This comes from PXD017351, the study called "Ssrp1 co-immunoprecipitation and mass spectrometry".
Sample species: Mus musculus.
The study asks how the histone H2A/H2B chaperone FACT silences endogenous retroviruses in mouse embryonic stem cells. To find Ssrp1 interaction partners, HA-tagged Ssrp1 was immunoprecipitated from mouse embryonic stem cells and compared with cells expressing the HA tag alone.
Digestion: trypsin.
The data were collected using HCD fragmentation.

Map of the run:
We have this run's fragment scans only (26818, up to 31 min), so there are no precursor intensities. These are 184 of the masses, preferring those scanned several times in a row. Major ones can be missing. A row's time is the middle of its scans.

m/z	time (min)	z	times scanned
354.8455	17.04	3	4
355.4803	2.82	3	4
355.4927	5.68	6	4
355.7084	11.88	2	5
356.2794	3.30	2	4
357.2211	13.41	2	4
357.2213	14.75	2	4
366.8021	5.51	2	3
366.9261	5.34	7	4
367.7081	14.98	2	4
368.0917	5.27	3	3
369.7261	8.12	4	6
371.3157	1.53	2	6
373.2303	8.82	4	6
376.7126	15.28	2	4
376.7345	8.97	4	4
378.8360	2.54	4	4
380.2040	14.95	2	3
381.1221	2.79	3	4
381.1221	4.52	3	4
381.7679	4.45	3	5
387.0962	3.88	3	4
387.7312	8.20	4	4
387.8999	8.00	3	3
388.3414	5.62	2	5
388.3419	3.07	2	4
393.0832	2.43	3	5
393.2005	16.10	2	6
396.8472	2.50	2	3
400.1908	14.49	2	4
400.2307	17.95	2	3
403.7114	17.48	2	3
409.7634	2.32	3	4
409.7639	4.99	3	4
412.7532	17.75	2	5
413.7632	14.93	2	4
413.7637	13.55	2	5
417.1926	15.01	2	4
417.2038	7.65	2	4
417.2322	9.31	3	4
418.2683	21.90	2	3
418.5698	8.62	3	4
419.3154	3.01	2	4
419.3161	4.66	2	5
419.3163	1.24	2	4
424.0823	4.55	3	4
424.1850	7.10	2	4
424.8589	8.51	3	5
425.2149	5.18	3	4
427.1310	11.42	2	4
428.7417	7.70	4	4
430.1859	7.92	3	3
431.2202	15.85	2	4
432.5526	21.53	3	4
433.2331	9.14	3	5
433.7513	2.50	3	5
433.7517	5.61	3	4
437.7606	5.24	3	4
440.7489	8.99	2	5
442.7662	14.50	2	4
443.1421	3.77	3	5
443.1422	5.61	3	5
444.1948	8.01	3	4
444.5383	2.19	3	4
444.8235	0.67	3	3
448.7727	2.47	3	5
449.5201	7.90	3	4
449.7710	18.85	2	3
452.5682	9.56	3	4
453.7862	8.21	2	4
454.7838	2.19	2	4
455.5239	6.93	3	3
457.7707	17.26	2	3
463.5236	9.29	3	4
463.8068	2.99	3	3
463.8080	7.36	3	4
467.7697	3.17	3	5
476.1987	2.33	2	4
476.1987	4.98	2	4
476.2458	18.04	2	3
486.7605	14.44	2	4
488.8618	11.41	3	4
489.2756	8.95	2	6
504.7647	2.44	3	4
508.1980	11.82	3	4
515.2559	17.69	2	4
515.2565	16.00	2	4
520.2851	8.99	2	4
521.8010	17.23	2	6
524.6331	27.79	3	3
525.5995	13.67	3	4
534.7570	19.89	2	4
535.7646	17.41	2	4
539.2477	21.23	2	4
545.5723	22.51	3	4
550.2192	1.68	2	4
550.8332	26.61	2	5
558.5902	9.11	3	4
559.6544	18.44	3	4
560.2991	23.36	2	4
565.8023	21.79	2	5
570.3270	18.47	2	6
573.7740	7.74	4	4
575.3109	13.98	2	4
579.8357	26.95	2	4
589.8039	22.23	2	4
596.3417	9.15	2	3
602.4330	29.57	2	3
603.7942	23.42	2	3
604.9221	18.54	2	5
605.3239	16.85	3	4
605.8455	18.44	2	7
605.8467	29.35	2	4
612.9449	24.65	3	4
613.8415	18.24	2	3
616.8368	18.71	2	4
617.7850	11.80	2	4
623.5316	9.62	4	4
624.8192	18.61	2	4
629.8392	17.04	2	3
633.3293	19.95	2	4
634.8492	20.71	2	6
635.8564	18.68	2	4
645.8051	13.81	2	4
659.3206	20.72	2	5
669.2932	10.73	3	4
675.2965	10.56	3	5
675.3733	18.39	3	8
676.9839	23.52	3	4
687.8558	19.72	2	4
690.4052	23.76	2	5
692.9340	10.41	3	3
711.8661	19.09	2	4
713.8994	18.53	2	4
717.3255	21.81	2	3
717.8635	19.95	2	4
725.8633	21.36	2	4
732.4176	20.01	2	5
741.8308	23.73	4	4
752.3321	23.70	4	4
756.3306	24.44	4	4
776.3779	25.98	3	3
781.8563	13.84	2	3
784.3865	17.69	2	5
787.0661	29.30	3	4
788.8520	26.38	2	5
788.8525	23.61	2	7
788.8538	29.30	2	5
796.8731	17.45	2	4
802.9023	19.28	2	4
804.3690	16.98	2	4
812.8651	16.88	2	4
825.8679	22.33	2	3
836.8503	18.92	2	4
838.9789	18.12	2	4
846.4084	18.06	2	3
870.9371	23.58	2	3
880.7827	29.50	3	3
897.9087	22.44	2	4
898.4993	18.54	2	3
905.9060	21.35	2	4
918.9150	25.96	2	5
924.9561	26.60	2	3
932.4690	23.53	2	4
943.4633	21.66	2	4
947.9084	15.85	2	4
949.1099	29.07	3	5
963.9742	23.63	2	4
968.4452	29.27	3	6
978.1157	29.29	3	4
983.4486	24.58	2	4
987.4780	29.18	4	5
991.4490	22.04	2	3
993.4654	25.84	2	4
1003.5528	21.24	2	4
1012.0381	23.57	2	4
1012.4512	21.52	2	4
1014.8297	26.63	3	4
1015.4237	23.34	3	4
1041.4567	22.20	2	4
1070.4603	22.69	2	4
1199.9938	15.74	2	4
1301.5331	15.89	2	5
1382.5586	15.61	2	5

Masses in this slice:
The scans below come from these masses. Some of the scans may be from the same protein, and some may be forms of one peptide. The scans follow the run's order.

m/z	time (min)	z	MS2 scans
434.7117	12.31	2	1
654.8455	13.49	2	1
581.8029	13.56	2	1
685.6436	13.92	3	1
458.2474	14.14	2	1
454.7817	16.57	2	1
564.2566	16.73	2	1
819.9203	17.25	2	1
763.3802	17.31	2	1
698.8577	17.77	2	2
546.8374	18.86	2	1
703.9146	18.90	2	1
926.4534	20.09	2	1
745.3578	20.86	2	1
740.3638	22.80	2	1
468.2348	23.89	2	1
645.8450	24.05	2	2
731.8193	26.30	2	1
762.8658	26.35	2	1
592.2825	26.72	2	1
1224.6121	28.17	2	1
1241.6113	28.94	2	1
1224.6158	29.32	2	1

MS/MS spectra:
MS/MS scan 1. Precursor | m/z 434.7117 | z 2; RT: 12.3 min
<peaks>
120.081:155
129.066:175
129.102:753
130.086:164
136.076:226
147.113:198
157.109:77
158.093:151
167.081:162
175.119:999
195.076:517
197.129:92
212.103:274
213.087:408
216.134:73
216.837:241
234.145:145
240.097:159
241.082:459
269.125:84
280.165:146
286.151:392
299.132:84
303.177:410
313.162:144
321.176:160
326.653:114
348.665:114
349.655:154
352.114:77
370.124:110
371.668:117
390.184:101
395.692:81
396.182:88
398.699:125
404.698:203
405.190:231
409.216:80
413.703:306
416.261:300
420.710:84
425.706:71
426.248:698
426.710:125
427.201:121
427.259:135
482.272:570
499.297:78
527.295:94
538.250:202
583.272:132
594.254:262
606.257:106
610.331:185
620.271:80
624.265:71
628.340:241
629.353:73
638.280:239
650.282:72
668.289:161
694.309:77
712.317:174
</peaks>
Labelled peaks: 175.119 = y1 +R, 303.177 = y2 +Q, 416.261 = y3 +L, 628.340 = y5 +DP, 241.082 = b2 +(pyro)-QE, 694.309 = b6, 157.109 = y1-18, 158.093 = y1-17, 286.151 = y2-17, 610.331 = y5-18, 213.087 = a2, 425.706 = parent-18^2
Plausible peptides:
* (pyro)-QEDPLQR | 90%

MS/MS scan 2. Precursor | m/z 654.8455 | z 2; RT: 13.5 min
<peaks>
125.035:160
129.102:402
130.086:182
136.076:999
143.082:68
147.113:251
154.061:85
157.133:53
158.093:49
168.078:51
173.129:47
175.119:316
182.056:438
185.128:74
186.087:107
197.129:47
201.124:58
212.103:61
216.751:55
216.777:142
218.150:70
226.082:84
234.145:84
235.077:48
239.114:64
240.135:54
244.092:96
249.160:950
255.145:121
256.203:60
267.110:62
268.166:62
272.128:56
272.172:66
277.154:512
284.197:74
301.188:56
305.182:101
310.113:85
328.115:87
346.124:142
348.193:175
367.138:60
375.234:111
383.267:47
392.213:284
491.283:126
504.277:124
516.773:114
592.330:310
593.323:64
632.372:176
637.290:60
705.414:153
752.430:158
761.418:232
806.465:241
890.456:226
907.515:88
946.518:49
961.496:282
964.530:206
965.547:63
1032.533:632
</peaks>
Labelled peaks: 175.119 = y1 +R, 375.234 = y3 +TV, 504.277 = y4 +E, 632.372 = y5 +K, 761.418 = y6 +E, 890.456 = y7 +E, 961.496 = y8 +A, 1032.533 = y9 +A, 516.773 = y9^2, 277.154 = b2 +YL, 348.193 = b3 +A, 158.093 = y1-17, 249.160 = a2, 143.082 = int AA, 157.133 = int LA-28, 173.129 = int TV-28, 185.128 = int LA, 201.124 = int TV, 136.076 = Imm-Y
Plausible peptides:
* YLAAEEKETVR | 99%

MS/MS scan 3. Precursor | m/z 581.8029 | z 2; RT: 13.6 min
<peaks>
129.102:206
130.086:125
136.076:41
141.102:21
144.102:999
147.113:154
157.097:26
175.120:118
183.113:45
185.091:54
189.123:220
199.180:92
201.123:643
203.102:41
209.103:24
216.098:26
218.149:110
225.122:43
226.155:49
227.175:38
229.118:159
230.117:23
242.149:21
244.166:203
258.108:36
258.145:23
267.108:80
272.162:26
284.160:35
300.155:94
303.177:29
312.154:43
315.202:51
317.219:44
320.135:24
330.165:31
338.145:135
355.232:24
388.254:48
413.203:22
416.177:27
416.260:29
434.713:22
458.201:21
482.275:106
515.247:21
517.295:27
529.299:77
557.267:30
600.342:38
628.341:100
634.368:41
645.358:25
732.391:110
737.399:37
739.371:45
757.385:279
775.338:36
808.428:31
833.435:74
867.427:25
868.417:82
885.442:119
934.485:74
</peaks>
Labelled peaks: 147.113 = y1 +K, 218.149 = y2 +A, 317.219 = y3 +V, 388.254 = y4 +A, 517.295 = y5 +E, 645.358 = y6 +Q, 732.391 = y7 +S, 833.435 = y8 +T, 934.485 = y9 +T, 229.118 = b2 +DL, 330.165 = b3 +T, 775.338 = b7, 129.102 = y1-18, 130.086 = y1-17, 312.154 = b3-18, 413.203 = b4-18, 201.123 = a2, 242.149 = int AVA, 300.155 = int EAV, 416.177 = int SQEA
Plausible peptides:
* DLTTSQEAVAK | 99%

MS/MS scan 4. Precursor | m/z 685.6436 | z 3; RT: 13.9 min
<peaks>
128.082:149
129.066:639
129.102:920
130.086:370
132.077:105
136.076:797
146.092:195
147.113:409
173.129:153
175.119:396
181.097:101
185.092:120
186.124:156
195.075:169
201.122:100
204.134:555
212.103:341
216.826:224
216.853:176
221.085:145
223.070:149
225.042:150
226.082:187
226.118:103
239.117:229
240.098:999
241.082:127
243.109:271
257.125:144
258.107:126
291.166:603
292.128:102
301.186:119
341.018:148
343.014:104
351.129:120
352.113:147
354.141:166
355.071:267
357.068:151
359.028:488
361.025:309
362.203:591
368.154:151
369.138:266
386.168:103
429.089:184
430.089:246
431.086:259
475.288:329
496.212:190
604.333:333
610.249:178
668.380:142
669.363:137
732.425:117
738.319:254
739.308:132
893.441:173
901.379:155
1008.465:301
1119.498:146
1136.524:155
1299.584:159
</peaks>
Labelled peaks: 147.113 = y1 +K, 204.134 = y2 +G, 291.166 = y3 +S, 362.203 = y4 +A, 475.288 = y5 +I, 604.333 = y6 +E, 732.425 = y7 +K, 893.441 = y8 +C[+58.0055], 1008.465 = y9 +D, 1136.524 = y10 +Q, 1299.584 = y11 +Y, 257.125 = b2 +QQ, 386.168 = b3 +E, 129.102 = y1-18, 130.086 = y1-17, 186.124 = y2-18, 1119.498 = y10-17, 239.117 = b2-18, 240.098 = b2-17, 368.154 = b3-18, 369.138 = b3-17, 496.212 = b4-18, 738.319 = b6-18, 739.308 = b6-17, 901.379 = b7-18, 243.109 = int QN, 258.107 = int QE, 292.128 = int QY, 136.076 = Imm-Y
Plausible peptides:
* QQEQNQYQDC[+58.0055]KEIASGK | 90%

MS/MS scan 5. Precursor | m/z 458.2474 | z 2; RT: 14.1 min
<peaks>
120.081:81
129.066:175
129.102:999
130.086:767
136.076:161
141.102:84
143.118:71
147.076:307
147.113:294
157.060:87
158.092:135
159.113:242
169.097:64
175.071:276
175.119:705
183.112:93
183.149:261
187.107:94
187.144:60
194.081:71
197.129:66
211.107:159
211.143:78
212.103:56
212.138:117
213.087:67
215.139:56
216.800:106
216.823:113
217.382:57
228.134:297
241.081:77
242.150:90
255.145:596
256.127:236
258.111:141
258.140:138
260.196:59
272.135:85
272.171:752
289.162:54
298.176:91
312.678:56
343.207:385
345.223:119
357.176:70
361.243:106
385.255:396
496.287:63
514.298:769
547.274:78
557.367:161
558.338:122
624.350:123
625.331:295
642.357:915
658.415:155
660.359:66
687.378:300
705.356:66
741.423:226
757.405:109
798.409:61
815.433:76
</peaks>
Labelled peaks: 175.119 = y1 +R, 272.171 = y2 +P, 385.255 = y3 +I, 514.298 = y4 +E, 642.357 = y5 +Q, 741.423 = y6 +V, 175.071 = b2 +SS, 158.092 = y1-17, 255.145 = y2-17, 496.287 = y4-18, 624.350 = y5-18, 625.331 = y5-17, 312.678 = y5-18^2, 157.060 = b2-18, 256.127 = b3-18, 147.076 = a2, 159.113 = int SV-28, 169.097 = int SV-18, 183.149 = int IP-28, 187.107 = int SV, 211.143 = int IP, 228.134 = int VQ, 357.176 = int VQE
Plausible peptides:
* SSVQEIPR | 99%

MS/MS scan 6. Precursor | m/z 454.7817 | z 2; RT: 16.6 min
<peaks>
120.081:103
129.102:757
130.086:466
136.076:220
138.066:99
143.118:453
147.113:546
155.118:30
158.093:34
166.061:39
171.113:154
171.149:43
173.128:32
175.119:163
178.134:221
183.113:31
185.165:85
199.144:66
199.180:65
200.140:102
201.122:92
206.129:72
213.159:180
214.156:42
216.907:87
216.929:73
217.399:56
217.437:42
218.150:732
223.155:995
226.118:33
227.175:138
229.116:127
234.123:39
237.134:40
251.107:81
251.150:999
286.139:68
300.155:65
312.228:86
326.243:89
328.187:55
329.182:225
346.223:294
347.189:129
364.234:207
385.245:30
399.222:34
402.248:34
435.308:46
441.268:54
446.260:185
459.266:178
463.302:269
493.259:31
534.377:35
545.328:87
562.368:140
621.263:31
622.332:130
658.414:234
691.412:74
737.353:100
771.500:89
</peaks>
Labelled peaks: 147.113 = y1 +K, 218.150 = y2 +A, 347.189 = y3 +E, 446.260 = y4 +V, 545.328 = y5 +V, 658.414 = y6 +L, 771.500 = y7 +L, 251.150 = b2 +HL, 364.234 = b3 +L, 463.302 = b4 +V, 562.368 = b5 +V, 691.412 = b6 +E, 129.102 = y1-18, 130.086 = y1-17, 200.140 = y2-18, 201.122 = y2-17, 329.182 = y3-18, 346.223 = b3-18, 223.155 = a2, 435.308 = a4, 534.377 = a5, 171.149 = int VV-28, 185.165 = int LV-28, 199.144 = int VV, 199.180 = int LL-28, 213.159 = int LV, 227.175 = int LL, 229.116 = int VE, 300.155 = int VEA, 312.228 = int LVV, 326.243 = int LLV, 328.187 = int VVE, 399.222 = int VVEA, 441.268 = int LVVE
Plausible peptides:
* HLLVVEAK | 99%

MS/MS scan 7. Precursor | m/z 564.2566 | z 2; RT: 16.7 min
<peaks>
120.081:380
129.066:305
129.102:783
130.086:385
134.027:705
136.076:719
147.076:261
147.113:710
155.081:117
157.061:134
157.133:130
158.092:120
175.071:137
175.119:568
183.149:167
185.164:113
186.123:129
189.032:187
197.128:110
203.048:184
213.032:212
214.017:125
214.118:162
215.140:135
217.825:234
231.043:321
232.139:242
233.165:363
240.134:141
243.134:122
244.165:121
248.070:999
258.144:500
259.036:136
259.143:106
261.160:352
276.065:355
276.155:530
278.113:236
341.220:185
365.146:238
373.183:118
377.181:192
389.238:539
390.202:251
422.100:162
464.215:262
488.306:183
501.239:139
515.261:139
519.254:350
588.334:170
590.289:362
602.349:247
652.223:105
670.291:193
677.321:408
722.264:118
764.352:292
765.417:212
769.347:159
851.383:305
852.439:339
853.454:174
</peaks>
Labelled peaks: 147.113 = y1 +K, 276.155 = y2 +E, 389.238 = y3 +I, 488.306 = y4 +V, 602.349 = y5 +N, 765.417 = y6 +Y, 852.439 = y7 +S, 276.065 = b2 +NC[+58.0055], 129.102 = y1-18, 130.086 = y1-17, 258.144 = y2-18, 259.036 = b2-17, 248.070 = a2, 365.146 = int SYN, 377.181 = int YNV, 464.215 = int SYNV, 136.076 = Imm-Y
Plausible peptides:
* NC[+58.0055]SYNVIEK | 90%

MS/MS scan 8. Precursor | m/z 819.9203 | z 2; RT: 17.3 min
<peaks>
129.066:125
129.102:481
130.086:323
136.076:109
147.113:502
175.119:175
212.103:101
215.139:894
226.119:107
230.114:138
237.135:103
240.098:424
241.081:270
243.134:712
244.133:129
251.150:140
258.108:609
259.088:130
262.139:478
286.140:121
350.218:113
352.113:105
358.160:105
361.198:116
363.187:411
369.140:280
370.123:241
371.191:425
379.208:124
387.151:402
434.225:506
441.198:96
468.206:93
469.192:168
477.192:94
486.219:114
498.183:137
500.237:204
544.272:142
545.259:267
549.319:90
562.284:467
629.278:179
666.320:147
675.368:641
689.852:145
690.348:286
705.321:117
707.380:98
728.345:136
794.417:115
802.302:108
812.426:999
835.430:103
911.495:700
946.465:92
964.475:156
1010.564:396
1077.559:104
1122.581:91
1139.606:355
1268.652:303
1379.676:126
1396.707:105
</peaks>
Labelled peaks: 147.113 = y1 +K, 262.139 = y2 +D, 363.187 = y3 +T, 434.225 = y4 +A, 562.284 = y5 +Q, 675.368 = y6 +L, 812.426 = y7 +H, 911.495 = y8 +V, 1010.564 = y9 +V, 1139.606 = y10 +E, 1268.652 = y11 +E, 1396.707 = y12 +Q, 243.134 = b2 +LE, 371.191 = b3 +Q, 500.237 = b4 +E, 629.278 = b5 +E, 728.345 = b6 +V, 964.475 = b8 +VH, 1077.559 = b9 +L, 129.102 = y1-18, 130.086 = y1-17, 544.272 = y5-18, 545.259 = y5-17, 794.417 = y7-18, 1122.581 = y10-17, 1379.676 = y12-17, 689.852 = y12-18^2, 690.348 = y12-17^2, 946.465 = b8-18, 215.139 = a2, 230.114 = int EQ-28, 237.135 = int VH, 240.098 = int EQ-18, 251.150 = int HL, 258.108 = int EQ, 350.218 = int VHL, 358.160 = int EEV, 369.140 = int EQE-18, 379.208 = int HLQ, 387.151 = int EQE, 486.219 = int QEEV
Plausible peptides:
* LEQEEVVHLQATDK | 99%

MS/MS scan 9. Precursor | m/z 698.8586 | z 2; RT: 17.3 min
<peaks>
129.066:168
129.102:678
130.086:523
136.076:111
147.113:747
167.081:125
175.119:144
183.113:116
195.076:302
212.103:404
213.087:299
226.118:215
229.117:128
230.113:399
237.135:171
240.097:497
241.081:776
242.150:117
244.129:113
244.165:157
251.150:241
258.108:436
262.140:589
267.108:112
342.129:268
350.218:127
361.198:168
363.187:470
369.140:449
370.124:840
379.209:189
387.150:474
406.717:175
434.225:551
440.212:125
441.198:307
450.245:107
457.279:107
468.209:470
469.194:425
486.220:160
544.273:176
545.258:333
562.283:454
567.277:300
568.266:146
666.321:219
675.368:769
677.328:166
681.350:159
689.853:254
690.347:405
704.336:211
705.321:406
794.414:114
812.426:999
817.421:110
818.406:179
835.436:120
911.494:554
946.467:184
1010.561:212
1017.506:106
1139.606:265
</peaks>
Compared with scan 8, the neutral mass is about 242.12 Da lighter. The peaks in common include that scan's y3, y4, y5, y6, y7, y8, y9 and y10. Moved by the same mass: scan 8's b4 to 258.108 (b2 here), b5 to 387.150 (b3 here), b6 to 486.220 (b4 here), b9 to 835.436 (b7 here).
Labelled peaks: 147.113 = y1 +K, 262.140 = y2 +D, 363.187 = y3 +T, 434.225 = y4 +A, 562.283 = y5 +Q, 675.368 = y6 +L, 812.426 = y7 +H, 406.717 = y7^2, 911.494 = y8 +V, 1010.561 = y9 +V, 1139.606 = y10 +E, 258.108 = b2 +QE, 387.150 = b3 +E, 486.220 = b4 +V, 835.436 = b7 +VHL, 129.102 = y1-18, 130.086 = y1-17, 244.129 = y2-18, 544.273 = y5-18, 545.258 = y5-17, 794.414 = y7-18, 240.097 = b2-18, 241.081 = b2-17, 369.140 = b3-18, 370.124 = b3-17, 468.209 = b4-18, 469.194 = b4-17, 567.277 = b5-18, 568.266 = b5-17, 704.336 = b6-18, 705.321 = b6-17, 817.421 = b7-18, 818.406 = b7-17, 946.467 = b8-17, 1017.506 = b9-17, 230.113 = a2, 689.853 = parent-18^2, 690.347 = parent-17^2, 229.117 = int EV, 237.135 = int VH, 242.150 = int LQ, 251.150 = int HL, 350.218 = int VHL, 379.209 = int HLQ, 450.245 = int HLQA
Plausible peptides:
* QEEVVHLQATDK | 99%

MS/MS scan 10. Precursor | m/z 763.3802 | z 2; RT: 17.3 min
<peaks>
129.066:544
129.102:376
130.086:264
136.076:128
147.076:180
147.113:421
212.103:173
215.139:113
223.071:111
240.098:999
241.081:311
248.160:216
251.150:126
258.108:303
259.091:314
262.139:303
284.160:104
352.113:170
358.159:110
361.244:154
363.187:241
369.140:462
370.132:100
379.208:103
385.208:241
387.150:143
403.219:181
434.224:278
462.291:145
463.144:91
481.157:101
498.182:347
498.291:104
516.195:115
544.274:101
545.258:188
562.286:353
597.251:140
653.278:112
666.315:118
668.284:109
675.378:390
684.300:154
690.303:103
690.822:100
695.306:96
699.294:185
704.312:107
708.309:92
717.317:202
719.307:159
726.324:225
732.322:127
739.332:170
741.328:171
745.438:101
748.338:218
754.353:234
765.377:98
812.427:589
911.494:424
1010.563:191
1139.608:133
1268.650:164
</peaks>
Compared with scan 8, the neutral mass is about 113.08 Da lighter. Recurring here: that scan's y3, y4, y5, y7, y8, y9, y10 and y11. Shifted by that mass: scan 8's b3 to 258.108 (b2 here), b4 to 387.150 (b3 here), b5 to 516.195 (b4 here).
Labelled peaks: 147.113 = y1 +K, 262.139 = y2 +D, 363.187 = y3 +T, 434.224 = y4 +A, 562.286 = y5 +Q, 812.427 = y7 +HL, 911.494 = y8 +V, 1010.563 = y9 +V, 1139.608 = y10 +E, 1268.650 = y11 +E, 258.108 = b2 +EQ, 387.150 = b3 +E, 516.195 = b4 +E, 129.102 = y1-18, 130.086 = y1-17, 544.274 = y5-18, 545.258 = y5-17, 240.098 = b2-18, 241.081 = b2-17, 369.140 = b3-18, 498.182 = b4-18, 597.251 = b5-18, 251.150 = int HL, 259.091 = int EE, 358.159 = int EEV, 379.208 = int HLQ
Plausible peptides:
* EQEEVVHLQATDK | 99%

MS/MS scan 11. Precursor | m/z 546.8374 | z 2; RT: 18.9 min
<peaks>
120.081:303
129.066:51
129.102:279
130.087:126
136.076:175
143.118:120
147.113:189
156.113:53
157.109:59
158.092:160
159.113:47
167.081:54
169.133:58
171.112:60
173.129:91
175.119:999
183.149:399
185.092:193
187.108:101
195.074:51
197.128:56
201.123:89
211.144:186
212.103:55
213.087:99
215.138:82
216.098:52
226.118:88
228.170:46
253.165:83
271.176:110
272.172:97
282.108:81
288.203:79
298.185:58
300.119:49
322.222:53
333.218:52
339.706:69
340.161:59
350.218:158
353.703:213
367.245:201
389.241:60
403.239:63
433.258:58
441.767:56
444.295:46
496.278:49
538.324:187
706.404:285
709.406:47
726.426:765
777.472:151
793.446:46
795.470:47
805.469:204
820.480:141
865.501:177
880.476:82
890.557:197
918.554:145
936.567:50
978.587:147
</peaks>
Labelled peaks: 175.119 = y1 +R, 288.203 = y2 +I, 726.426 = y6, 441.767 = y7^2 +R, 211.144 = b2 +PL, 367.245 = b3 +R, 706.404 = b6 +PNQ, 353.703 = b6^2, 805.469 = b7 +V, 403.239 = b7^2, 918.554 = b8 +I, 157.109 = y1-18, 158.092 = y1-17, 271.176 = y2-17, 709.406 = y6-17, 865.501 = y7-17, 433.258 = y7-17^2, 978.587 = y8-17, 350.218 = b3-17, 183.149 = a2, 777.472 = a7, 890.557 = a8, 538.324 = parent-17^2, 212.103 = int PN, 340.161 = int PNQ
Plausible peptides:
* PLRPNQVIR | 98%

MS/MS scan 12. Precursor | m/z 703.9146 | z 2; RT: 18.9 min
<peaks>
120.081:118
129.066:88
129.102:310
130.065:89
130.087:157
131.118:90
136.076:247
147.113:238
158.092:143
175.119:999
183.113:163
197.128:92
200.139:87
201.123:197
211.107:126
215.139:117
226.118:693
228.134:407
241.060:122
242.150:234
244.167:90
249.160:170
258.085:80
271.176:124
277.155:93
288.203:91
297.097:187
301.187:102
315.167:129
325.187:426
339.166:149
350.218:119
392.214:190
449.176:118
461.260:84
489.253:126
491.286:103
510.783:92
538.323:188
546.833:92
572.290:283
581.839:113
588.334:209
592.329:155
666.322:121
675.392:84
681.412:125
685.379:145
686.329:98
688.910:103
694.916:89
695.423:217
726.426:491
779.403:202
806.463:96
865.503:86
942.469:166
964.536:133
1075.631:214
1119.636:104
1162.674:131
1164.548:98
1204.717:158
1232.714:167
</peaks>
Relative to scan 11, this peptide measures about 314.15 Da heavier. Recurring here: that scan's y1, y2 and y6. Shifted by that mass, divided by the ion's charge: that scan's b3 to 681.412 (b6 here), b6^2 to 510.783 (b9^2 here), b7 to 1119.636 (b10 here), b8 to 1232.714 (b11 here).
Labelled peaks: 175.119 = y1 +R, 288.203 = y2 +I, 726.426 = y6, 546.833 = y9^2 +PLR, 228.134 = b2 +IN, 315.167 = b3 +S, 681.412 = b6 +PLR, 510.783 = b9^2 +PNQ, 1119.636 = b10 +V, 1232.714 = b11 +I, 158.092 = y1-17, 271.176 = y2-17, 865.503 = y7-17, 1075.631 = y9-17, 538.323 = y9-17^2, 1162.674 = y10-17, 581.839 = y10-17^2, 211.107 = b2-17, 200.139 = a2, 1204.717 = a11, 694.916 = parent-18^2
Plausible peptides:
* INSPLRPNQVIR | 99%

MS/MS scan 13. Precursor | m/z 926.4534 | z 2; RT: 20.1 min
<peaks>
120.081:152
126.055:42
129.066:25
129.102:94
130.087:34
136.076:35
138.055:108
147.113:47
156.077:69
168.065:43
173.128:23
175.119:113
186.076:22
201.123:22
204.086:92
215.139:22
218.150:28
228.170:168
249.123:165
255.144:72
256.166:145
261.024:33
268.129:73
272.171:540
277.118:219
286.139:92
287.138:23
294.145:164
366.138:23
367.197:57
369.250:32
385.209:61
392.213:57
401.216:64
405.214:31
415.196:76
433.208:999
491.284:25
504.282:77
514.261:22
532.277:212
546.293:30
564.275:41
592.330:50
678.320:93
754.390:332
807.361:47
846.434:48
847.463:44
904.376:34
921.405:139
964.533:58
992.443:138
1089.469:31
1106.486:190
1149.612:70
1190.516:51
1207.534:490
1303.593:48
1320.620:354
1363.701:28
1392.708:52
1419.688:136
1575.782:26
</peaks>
Labelled peaks: 175.119 = y1 +R, 272.171 = y2 +P, 401.216 = y3 +E, 564.275 = y4 +Y, 678.320 = y5 +N, 807.361 = y6 +E, 921.405 = y7 +N, 992.443 = y8 +A, 1106.486 = y9 +N, 1207.534 = y10 +T, 1320.620 = y11 +I, 1419.688 = y12 +V, 1575.782 = y13 +K(fo), 277.118 = b2 +FE, 433.208 = b3 +K(fo), 532.277 = b4 +V, 255.144 = y2-17, 904.376 = y7-17, 1089.469 = y9-17, 1190.516 = y10-17, 1303.593 = y11-17, 415.196 = b3-18, 514.261 = b4-18, 249.123 = a2, 405.214 = a3, 504.282 = a4, 215.139 = int IT, 228.170 = int K(fo)V-28, 256.166 = int K(fo)V, 268.129 = int EK(fo)-18, 286.139 = int EK(fo), 367.197 = int EK(fo)V-18, 369.250 = int K(fo)VI, 385.209 = int EK(fo)V, 120.081 = Imm-F, 136.076 = Imm-Y
Plausible peptides:
* FEK(fo)VITNANENYEPR | 90%

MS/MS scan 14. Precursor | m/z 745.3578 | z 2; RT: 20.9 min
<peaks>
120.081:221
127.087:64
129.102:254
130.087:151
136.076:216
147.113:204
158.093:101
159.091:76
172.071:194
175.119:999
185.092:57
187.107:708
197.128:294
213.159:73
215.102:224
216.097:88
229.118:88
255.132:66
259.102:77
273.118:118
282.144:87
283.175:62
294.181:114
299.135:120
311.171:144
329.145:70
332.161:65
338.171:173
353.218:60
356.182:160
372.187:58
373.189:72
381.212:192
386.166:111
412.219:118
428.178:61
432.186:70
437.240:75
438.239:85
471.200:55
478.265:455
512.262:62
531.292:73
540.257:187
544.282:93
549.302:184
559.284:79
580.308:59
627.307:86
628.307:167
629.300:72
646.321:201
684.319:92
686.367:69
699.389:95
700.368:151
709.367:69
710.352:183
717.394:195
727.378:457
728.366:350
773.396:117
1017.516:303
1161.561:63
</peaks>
Labelled peaks: 147.113 = y1 +K, 294.181 = y2 +F, 381.212 = y3 +S, 478.265 = y4 +P, 549.302 = y5 +A, 686.367 = y6 +H, 773.396 = y7 +S, 1017.516 = y9 +PF, 1161.561 = y11 +GS, 215.102 = b2 +DV, 329.145 = b3 +N, 386.166 = b4 +G, 129.102 = y1-18, 130.087 = y1-17, 531.292 = y5-18, 629.300 = y12-18^2, 187.107 = a2, 259.102 = int NGS, 332.161 = int SPF, 540.257 = int PFSHA, 120.081 = Imm-F
Plausible peptides:
* DVNGSPFSHAPSFK | 99%

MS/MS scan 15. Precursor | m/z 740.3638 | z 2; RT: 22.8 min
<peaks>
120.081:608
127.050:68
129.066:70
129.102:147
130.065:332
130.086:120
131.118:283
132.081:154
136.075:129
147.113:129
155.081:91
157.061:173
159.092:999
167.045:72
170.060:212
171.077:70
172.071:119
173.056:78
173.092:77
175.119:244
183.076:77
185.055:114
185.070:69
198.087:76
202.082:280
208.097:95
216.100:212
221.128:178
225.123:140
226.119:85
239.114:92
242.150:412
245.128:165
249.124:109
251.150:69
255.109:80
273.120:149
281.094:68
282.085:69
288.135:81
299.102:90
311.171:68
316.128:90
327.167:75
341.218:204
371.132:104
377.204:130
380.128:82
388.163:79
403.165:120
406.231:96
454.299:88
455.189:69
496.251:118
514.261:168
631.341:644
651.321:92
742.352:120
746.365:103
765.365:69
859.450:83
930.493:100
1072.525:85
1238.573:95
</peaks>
Labelled peaks: 147.113 = y1 +K, 406.231 = y4 +TSA, 631.341 = y6 +PQ, 746.365 = y7 +D, 859.450 = y8 +L, 930.493 = y9 +A, 1238.573 = y11 +C[+58.0055]F, 242.150 = b2 +LQ, 403.165 = b3 +C[+58.0055], 129.102 = y1-18, 130.086 = y1-17, 225.123 = b2-17, 327.167 = int PQT, 380.128 = int C[+58.0055]FA, 120.081 = Imm-F
Plausible peptides:
* LQC[+58.0055]FALDPQTSAK | 90%

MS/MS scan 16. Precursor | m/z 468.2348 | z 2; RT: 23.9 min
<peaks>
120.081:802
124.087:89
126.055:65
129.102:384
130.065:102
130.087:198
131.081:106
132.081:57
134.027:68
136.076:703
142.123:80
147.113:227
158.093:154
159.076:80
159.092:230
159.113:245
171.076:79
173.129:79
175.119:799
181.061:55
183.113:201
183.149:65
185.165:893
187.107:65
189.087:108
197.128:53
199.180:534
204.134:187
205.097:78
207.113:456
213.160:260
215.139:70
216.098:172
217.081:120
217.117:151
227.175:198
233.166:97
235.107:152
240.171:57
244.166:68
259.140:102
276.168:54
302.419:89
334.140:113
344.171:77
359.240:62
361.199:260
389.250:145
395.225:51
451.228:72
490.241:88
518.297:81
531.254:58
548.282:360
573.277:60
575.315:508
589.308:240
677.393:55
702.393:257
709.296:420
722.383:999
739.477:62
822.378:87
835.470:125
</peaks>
Labelled peaks: 175.119 = y1 +R, 451.228 = y3 +FE, 548.282 = y4 +P, 709.296 = y5 +C[+58.0055], 822.378 = y6 +L, 227.175 = b2 +LL, 158.093 = y1-17, 531.254 = y4-17, 199.180 = a2, 120.081 = Imm-F
Plausible peptides:
* LLC[+58.0055]PFER | 90%

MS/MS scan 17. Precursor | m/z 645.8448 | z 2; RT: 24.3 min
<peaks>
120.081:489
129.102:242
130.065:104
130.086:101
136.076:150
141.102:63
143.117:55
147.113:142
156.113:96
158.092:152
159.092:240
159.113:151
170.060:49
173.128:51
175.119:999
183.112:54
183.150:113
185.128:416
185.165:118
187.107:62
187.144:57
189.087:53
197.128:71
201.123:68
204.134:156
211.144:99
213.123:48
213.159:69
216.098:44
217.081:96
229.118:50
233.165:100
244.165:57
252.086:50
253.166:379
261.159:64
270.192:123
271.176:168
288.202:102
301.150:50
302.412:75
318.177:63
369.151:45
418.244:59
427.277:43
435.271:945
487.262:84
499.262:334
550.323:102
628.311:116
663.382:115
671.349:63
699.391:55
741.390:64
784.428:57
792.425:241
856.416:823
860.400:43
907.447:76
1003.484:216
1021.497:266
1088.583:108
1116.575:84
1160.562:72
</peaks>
Labelled peaks: 175.119 = y1 +R, 288.202 = y2 +L, 435.271 = y3 +F, 663.382 = y5 +LD, 792.425 = y6 +E, 907.447 = y7 +D, 1021.497 = y8 +N, 270.192 = b2 +IR, 499.262 = b4 +ND, 628.311 = b5 +E, 741.390 = b6 +L, 856.416 = b7 +D, 1003.484 = b8 +F, 1116.575 = b9 +L, 158.092 = y1-17, 271.176 = y2-17, 418.244 = y3-17, 1160.562 = y9-17, 253.166 = b2-17, 201.123 = int LD-28, 229.118 = int LD, 233.165 = int FL-28, 261.159 = int FL, 120.081 = Imm-F
Plausible peptides:
* IRNDELDFLR | 99%

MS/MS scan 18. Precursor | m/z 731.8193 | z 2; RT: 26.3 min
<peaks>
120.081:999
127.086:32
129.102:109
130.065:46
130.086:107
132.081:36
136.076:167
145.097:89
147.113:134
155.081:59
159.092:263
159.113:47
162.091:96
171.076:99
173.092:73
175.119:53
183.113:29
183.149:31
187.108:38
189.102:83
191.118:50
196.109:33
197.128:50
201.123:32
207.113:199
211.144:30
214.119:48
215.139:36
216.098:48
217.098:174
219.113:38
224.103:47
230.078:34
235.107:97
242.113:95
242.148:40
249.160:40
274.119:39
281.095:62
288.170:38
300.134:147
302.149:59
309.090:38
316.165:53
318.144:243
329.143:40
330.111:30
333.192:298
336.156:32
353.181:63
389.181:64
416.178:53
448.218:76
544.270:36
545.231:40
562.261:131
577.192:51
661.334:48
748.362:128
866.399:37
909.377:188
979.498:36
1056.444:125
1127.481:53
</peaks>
Labelled peaks: 147.113 = y1 +K, 333.192 = y2 +W, 448.218 = y3 +D, 562.261 = y4 +N, 661.334 = y5 +V, 748.362 = y6 +S, 909.377 = y7 +C[+58.0055], 1056.444 = y8 +F, 1127.481 = y9 +A, 235.107 = b2 +FS, 336.156 = b3 +T, 129.102 = y1-18, 130.086 = y1-17, 316.165 = y2-17, 545.231 = y4-17, 217.098 = b2-18, 318.144 = b3-18, 389.181 = b4-18, 207.113 = a2, 145.097 = int TA-28, 155.081 = int TA-18, 159.113 = int SV-28, 173.092 = int TA, 187.108 = int SV, 191.118 = int AF-28, 214.119 = int VN, 219.113 = int AF, 230.078 = int ND, 281.095 = int FC[+58.0055]-28, 309.090 = int FC[+58.0055], 329.143 = int VND, 416.178 = int SVND, 120.081 = Imm-F, 159.092 = Imm-W
Plausible peptides:
* FSTAFC[+58.0055]SVNDWK | 90%

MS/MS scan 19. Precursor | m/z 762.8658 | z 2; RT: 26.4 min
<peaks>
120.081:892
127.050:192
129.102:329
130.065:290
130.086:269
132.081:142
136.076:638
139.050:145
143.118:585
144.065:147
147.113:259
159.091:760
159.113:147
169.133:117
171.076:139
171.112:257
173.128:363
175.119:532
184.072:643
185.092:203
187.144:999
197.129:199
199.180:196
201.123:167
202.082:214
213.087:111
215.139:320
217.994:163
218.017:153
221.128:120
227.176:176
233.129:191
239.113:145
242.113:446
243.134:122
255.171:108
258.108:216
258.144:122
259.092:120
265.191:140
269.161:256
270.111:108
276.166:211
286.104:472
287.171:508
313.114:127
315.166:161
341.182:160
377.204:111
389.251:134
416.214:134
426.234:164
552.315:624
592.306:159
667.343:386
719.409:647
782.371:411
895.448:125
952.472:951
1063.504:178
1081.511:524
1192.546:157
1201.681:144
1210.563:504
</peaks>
Labelled peaks: 175.119 = y1 +R, 276.166 = y2 +T, 389.251 = y3 +L, 552.315 = y4 +Y, 667.343 = y5 +D, 782.371 = y6 +D, 895.448 = y7 +L, 952.472 = y8 +G, 1081.511 = y9 +E, 1210.563 = y10 +E, 202.082 = b3 +GSG, 315.166 = b4 +L, 1063.504 = y9-18, 1192.546 = y10-18, 127.050 = b2-18, 184.072 = b3-18, 287.171 = a4, 258.144 = int SGL, 136.076 = Imm-Y
Plausible peptides:
* GSGLEEGLDDYLTR | 99%

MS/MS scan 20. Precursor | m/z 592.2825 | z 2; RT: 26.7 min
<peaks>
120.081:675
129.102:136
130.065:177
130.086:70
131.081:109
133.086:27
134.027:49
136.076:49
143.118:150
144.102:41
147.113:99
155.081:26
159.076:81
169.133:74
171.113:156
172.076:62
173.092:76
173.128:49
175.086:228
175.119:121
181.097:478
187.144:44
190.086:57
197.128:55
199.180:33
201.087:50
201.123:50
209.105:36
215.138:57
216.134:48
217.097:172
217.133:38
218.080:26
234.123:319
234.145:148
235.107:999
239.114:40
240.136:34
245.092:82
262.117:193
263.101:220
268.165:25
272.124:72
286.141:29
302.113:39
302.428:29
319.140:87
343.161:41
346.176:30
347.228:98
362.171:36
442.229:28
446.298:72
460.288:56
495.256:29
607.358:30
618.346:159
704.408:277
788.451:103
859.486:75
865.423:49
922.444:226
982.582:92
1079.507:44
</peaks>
Labelled peaks: 175.119 = y1 +R, 460.288 = y4 +TLA, 607.358 = y5 +F, 704.408 = y6 +P, 865.423 = y7 +C[+58.0055], 922.444 = y8 +G, 262.117 = b2 +NF, 319.140 = b3 +G, 245.092 = b2-17, 302.113 = b3-17, 234.123 = a2, 346.176 = int PFT, 120.081 = Imm-F
Plausible peptides:
* NFGC[+58.0055]PFTLAR | 90%

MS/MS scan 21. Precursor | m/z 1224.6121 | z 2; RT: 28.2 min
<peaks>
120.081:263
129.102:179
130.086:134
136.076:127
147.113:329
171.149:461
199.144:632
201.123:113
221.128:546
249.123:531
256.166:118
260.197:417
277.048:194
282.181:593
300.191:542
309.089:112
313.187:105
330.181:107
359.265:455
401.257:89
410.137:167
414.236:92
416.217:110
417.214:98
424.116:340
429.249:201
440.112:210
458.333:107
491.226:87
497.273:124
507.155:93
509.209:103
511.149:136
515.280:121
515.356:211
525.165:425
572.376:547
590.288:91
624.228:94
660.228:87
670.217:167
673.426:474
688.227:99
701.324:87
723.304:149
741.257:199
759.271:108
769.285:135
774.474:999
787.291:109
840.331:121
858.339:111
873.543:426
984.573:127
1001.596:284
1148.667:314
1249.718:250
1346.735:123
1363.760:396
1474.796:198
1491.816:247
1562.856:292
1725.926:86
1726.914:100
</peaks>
Labelled peaks: 147.113 = y1 +K, 260.197 = y2 +L, 359.265 = y3 +V, 458.333 = y4 +V, 515.356 = y5 +G, 572.376 = y6 +G, 673.426 = y7 +T, 774.474 = y8 +T, 873.543 = y9 +V, 1001.596 = y10 +Q, 1148.667 = y11 +F, 1249.718 = y12 +T, 1363.760 = y13 +N, 1491.816 = y14 +Q, 1562.856 = y15 +A, 1725.926 = y16 +Y, 199.144 = b2 +VV, 300.191 = b3 +T, 723.304 = b6 +FC[+58.0055]D, 129.102 = y1-18, 130.086 = y1-17, 984.573 = y10-17, 1346.735 = y13-17, 1474.796 = y14-17, 282.181 = b3-18, 429.249 = b4-18, 171.149 = a2, 201.123 = int VT, 221.128 = int TF-28, 249.123 = int TF, 256.166 = int GVV, 277.048 = int C[+58.0055]D, 309.089 = int FC[+58.0055], 313.187 = int GGVV, 410.137 = int TFC[+58.0055], 424.116 = int FC[+58.0055]D, 440.112 = int C[+58.0055]DY, 491.226 = int QNTF, 509.209 = int VTFC[+58.0055], 511.149 = int C[+58.0055]DYA, 525.165 = int TFC[+58.0055]D, 120.081 = Imm-F, 136.076 = Imm-Y
Plausible peptides:
* VVTFC[+58.0055]DYAQNTFQVTTGGVVLK | 90%

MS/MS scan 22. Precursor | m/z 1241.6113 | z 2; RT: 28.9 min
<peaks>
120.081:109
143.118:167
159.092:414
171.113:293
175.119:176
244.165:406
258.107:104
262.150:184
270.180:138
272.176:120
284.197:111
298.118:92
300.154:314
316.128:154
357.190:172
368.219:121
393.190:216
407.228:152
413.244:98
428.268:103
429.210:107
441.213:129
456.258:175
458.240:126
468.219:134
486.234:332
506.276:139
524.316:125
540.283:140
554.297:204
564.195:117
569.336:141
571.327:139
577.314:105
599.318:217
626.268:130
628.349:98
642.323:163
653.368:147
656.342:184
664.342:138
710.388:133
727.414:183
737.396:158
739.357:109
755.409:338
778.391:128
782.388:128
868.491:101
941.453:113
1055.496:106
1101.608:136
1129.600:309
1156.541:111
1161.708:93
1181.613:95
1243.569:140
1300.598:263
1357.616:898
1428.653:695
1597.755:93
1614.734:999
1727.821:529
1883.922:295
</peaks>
Labelled peaks: 175.119 = y1 +R, 262.150 = y2 +S, 393.190 = y3 +M, 506.276 = y4 +L, 577.314 = y5 +A, 664.342 = y6 +S, 778.391 = y7 +N, 941.453 = y8 +Y, 1055.496 = y9 +N, 1156.541 = y10 +T, 1243.569 = y11 +S, 1300.598 = y12 +G, 1357.616 = y13 +G, 1428.653 = y14 +A, 1614.734 = y15 +W, 1727.821 = y16 +I, 1883.922 = y18 +GV, 171.113 = b2 +GL, 300.154 = b3 +E, 486.234 = b4 +W, 599.318 = b5 +L, 656.342 = b6 +G, 755.409 = b7 +V, 868.491 = b8 +I, 468.219 = b4-18, 737.396 = b7-18, 143.118 = a2, 458.240 = a4, 571.327 = a5, 628.349 = a6, 727.414 = a7, 270.180 = int LGV, 298.118 = int EW-18, 316.128 = int EW, 357.190 = int WLG, 429.210 = int LEW, 456.258 = int WLGV, 159.092 = Imm-W
Plausible peptides:
* GLEWLGVIWAGGSTNYNSALMSR | 99%

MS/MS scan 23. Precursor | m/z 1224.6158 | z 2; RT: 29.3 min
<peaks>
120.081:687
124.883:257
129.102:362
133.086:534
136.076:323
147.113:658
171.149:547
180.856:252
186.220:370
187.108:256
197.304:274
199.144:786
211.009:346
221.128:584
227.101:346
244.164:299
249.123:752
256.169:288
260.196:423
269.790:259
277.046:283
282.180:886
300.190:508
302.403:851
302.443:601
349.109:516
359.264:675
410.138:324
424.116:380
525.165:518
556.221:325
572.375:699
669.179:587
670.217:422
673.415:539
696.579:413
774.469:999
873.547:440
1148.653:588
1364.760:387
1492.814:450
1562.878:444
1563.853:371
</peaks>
The same precursor as scan 21. The peaks in common include scan 21's y1, y2, y3, y6, y7, y8, y9 and y11.
Labelled peaks: 147.113 = y1 +K, 260.196 = y2 +L, 359.264 = y3 +V, 572.375 = y6 +GGV, 673.415 = y7 +T, 774.469 = y8 +T, 873.547 = y9 +V, 1148.653 = y11 +FQ, 199.144 = b2 +VV, 300.190 = b3 +T, 129.102 = y1-18, 282.180 = b3-18, 171.149 = a2, 221.128 = int TF-28, 249.123 = int TF, 277.046 = int C[+58.0055]D, 410.138 = int TFC[+58.0055], 424.116 = int FC[+58.0055]D, 525.165 = int TFC[+58.0055]D, 120.081 = Imm-F, 136.076 = Imm-Y
Plausible peptides:
* VVTFC[+58.0055]DYAQNTFQVTTGGVVLK | 90%

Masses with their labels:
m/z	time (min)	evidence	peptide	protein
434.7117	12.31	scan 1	(pyro)-QEDPLQR	Srcin1
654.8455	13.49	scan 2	YLAAEEKETVR	Cep120
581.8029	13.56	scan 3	DLTTSQEAVAK	Tbc1d31
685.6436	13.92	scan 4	QQEQNQYQDC[+58.0055]KEIASGK	Cep120
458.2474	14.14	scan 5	SSVQEIPR	Fbxo30
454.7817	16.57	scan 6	HLLVVEAK	Cep120
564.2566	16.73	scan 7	NC[+58.0055]SYNVIEK	Fbxo30
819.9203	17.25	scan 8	LEQEEVVHLQATDK	C1qb
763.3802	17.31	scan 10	EQEEVVHLQATDK	C1qb
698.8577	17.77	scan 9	QEEVVHLQATDK	C1qb
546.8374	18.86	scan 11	PLRPNQVIR	C1qb
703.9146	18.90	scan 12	INSPLRPNQVIR	C1qb
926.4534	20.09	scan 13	FEK(fo)VITNANENYEPR	C1qb
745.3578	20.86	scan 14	DVNGSPFSHAPSFK	Fbxo30
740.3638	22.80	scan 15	LQC[+58.0055]FALDPQTSAK	Cep120
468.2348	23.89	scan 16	LLC[+58.0055]PFER	Fbxo30
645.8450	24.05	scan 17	IRNDELDFLR	Tbc1d31
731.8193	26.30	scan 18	FSTAFC[+58.0055]SVNDWK	Fbxo30
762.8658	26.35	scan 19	GSGLEEGLDDYLTR	Cep120
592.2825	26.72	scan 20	NFGC[+58.0055]PFTLAR	Fbxo30
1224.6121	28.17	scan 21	VVTFC[+58.0055]DYAQNTFQVTTGGVVLK	C1qb
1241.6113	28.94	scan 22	GLEWLGVIWAGGSTNYNSALMSR	a variant or close relative of Ighv2-5
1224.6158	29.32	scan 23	VVTFC[+58.0055]DYAQNTFQVTTGGVVLK	C1qb

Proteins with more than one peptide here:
- Scans 2, 4, 6, 15 and 19: 5 peptides of Centrosomal protein of 120 kDa (Cep120, Q7TSG1). These scans cover residues 26-33, 77-89, 887-897, 915-931 and 937-950 of its 988 residues.
- Scans 3 and 17: 2 peptides of TBC1 domain family member 31 (Tbc1d31, Q6NXY1). These scans cover residues 695-704 and 834-844 of its 996 residues.
- Scans 5, 7, 14, 16, 18 and 20: 6 peptides of F-box only protein 30 (Fbxo30, Q8BJL1). These scans cover residues 52-58, 65-74, 161-168, 379-392, 683-694 and 707-715 of its 746 residues.
- Scans 8, 9, 10, 11, 12, 13, 21 and 23: 7 peptides of Complement C1q subcomponent subunit B (C1qb, P14106). These scans cover residues 128-154 and 194-229 of its 253 residues.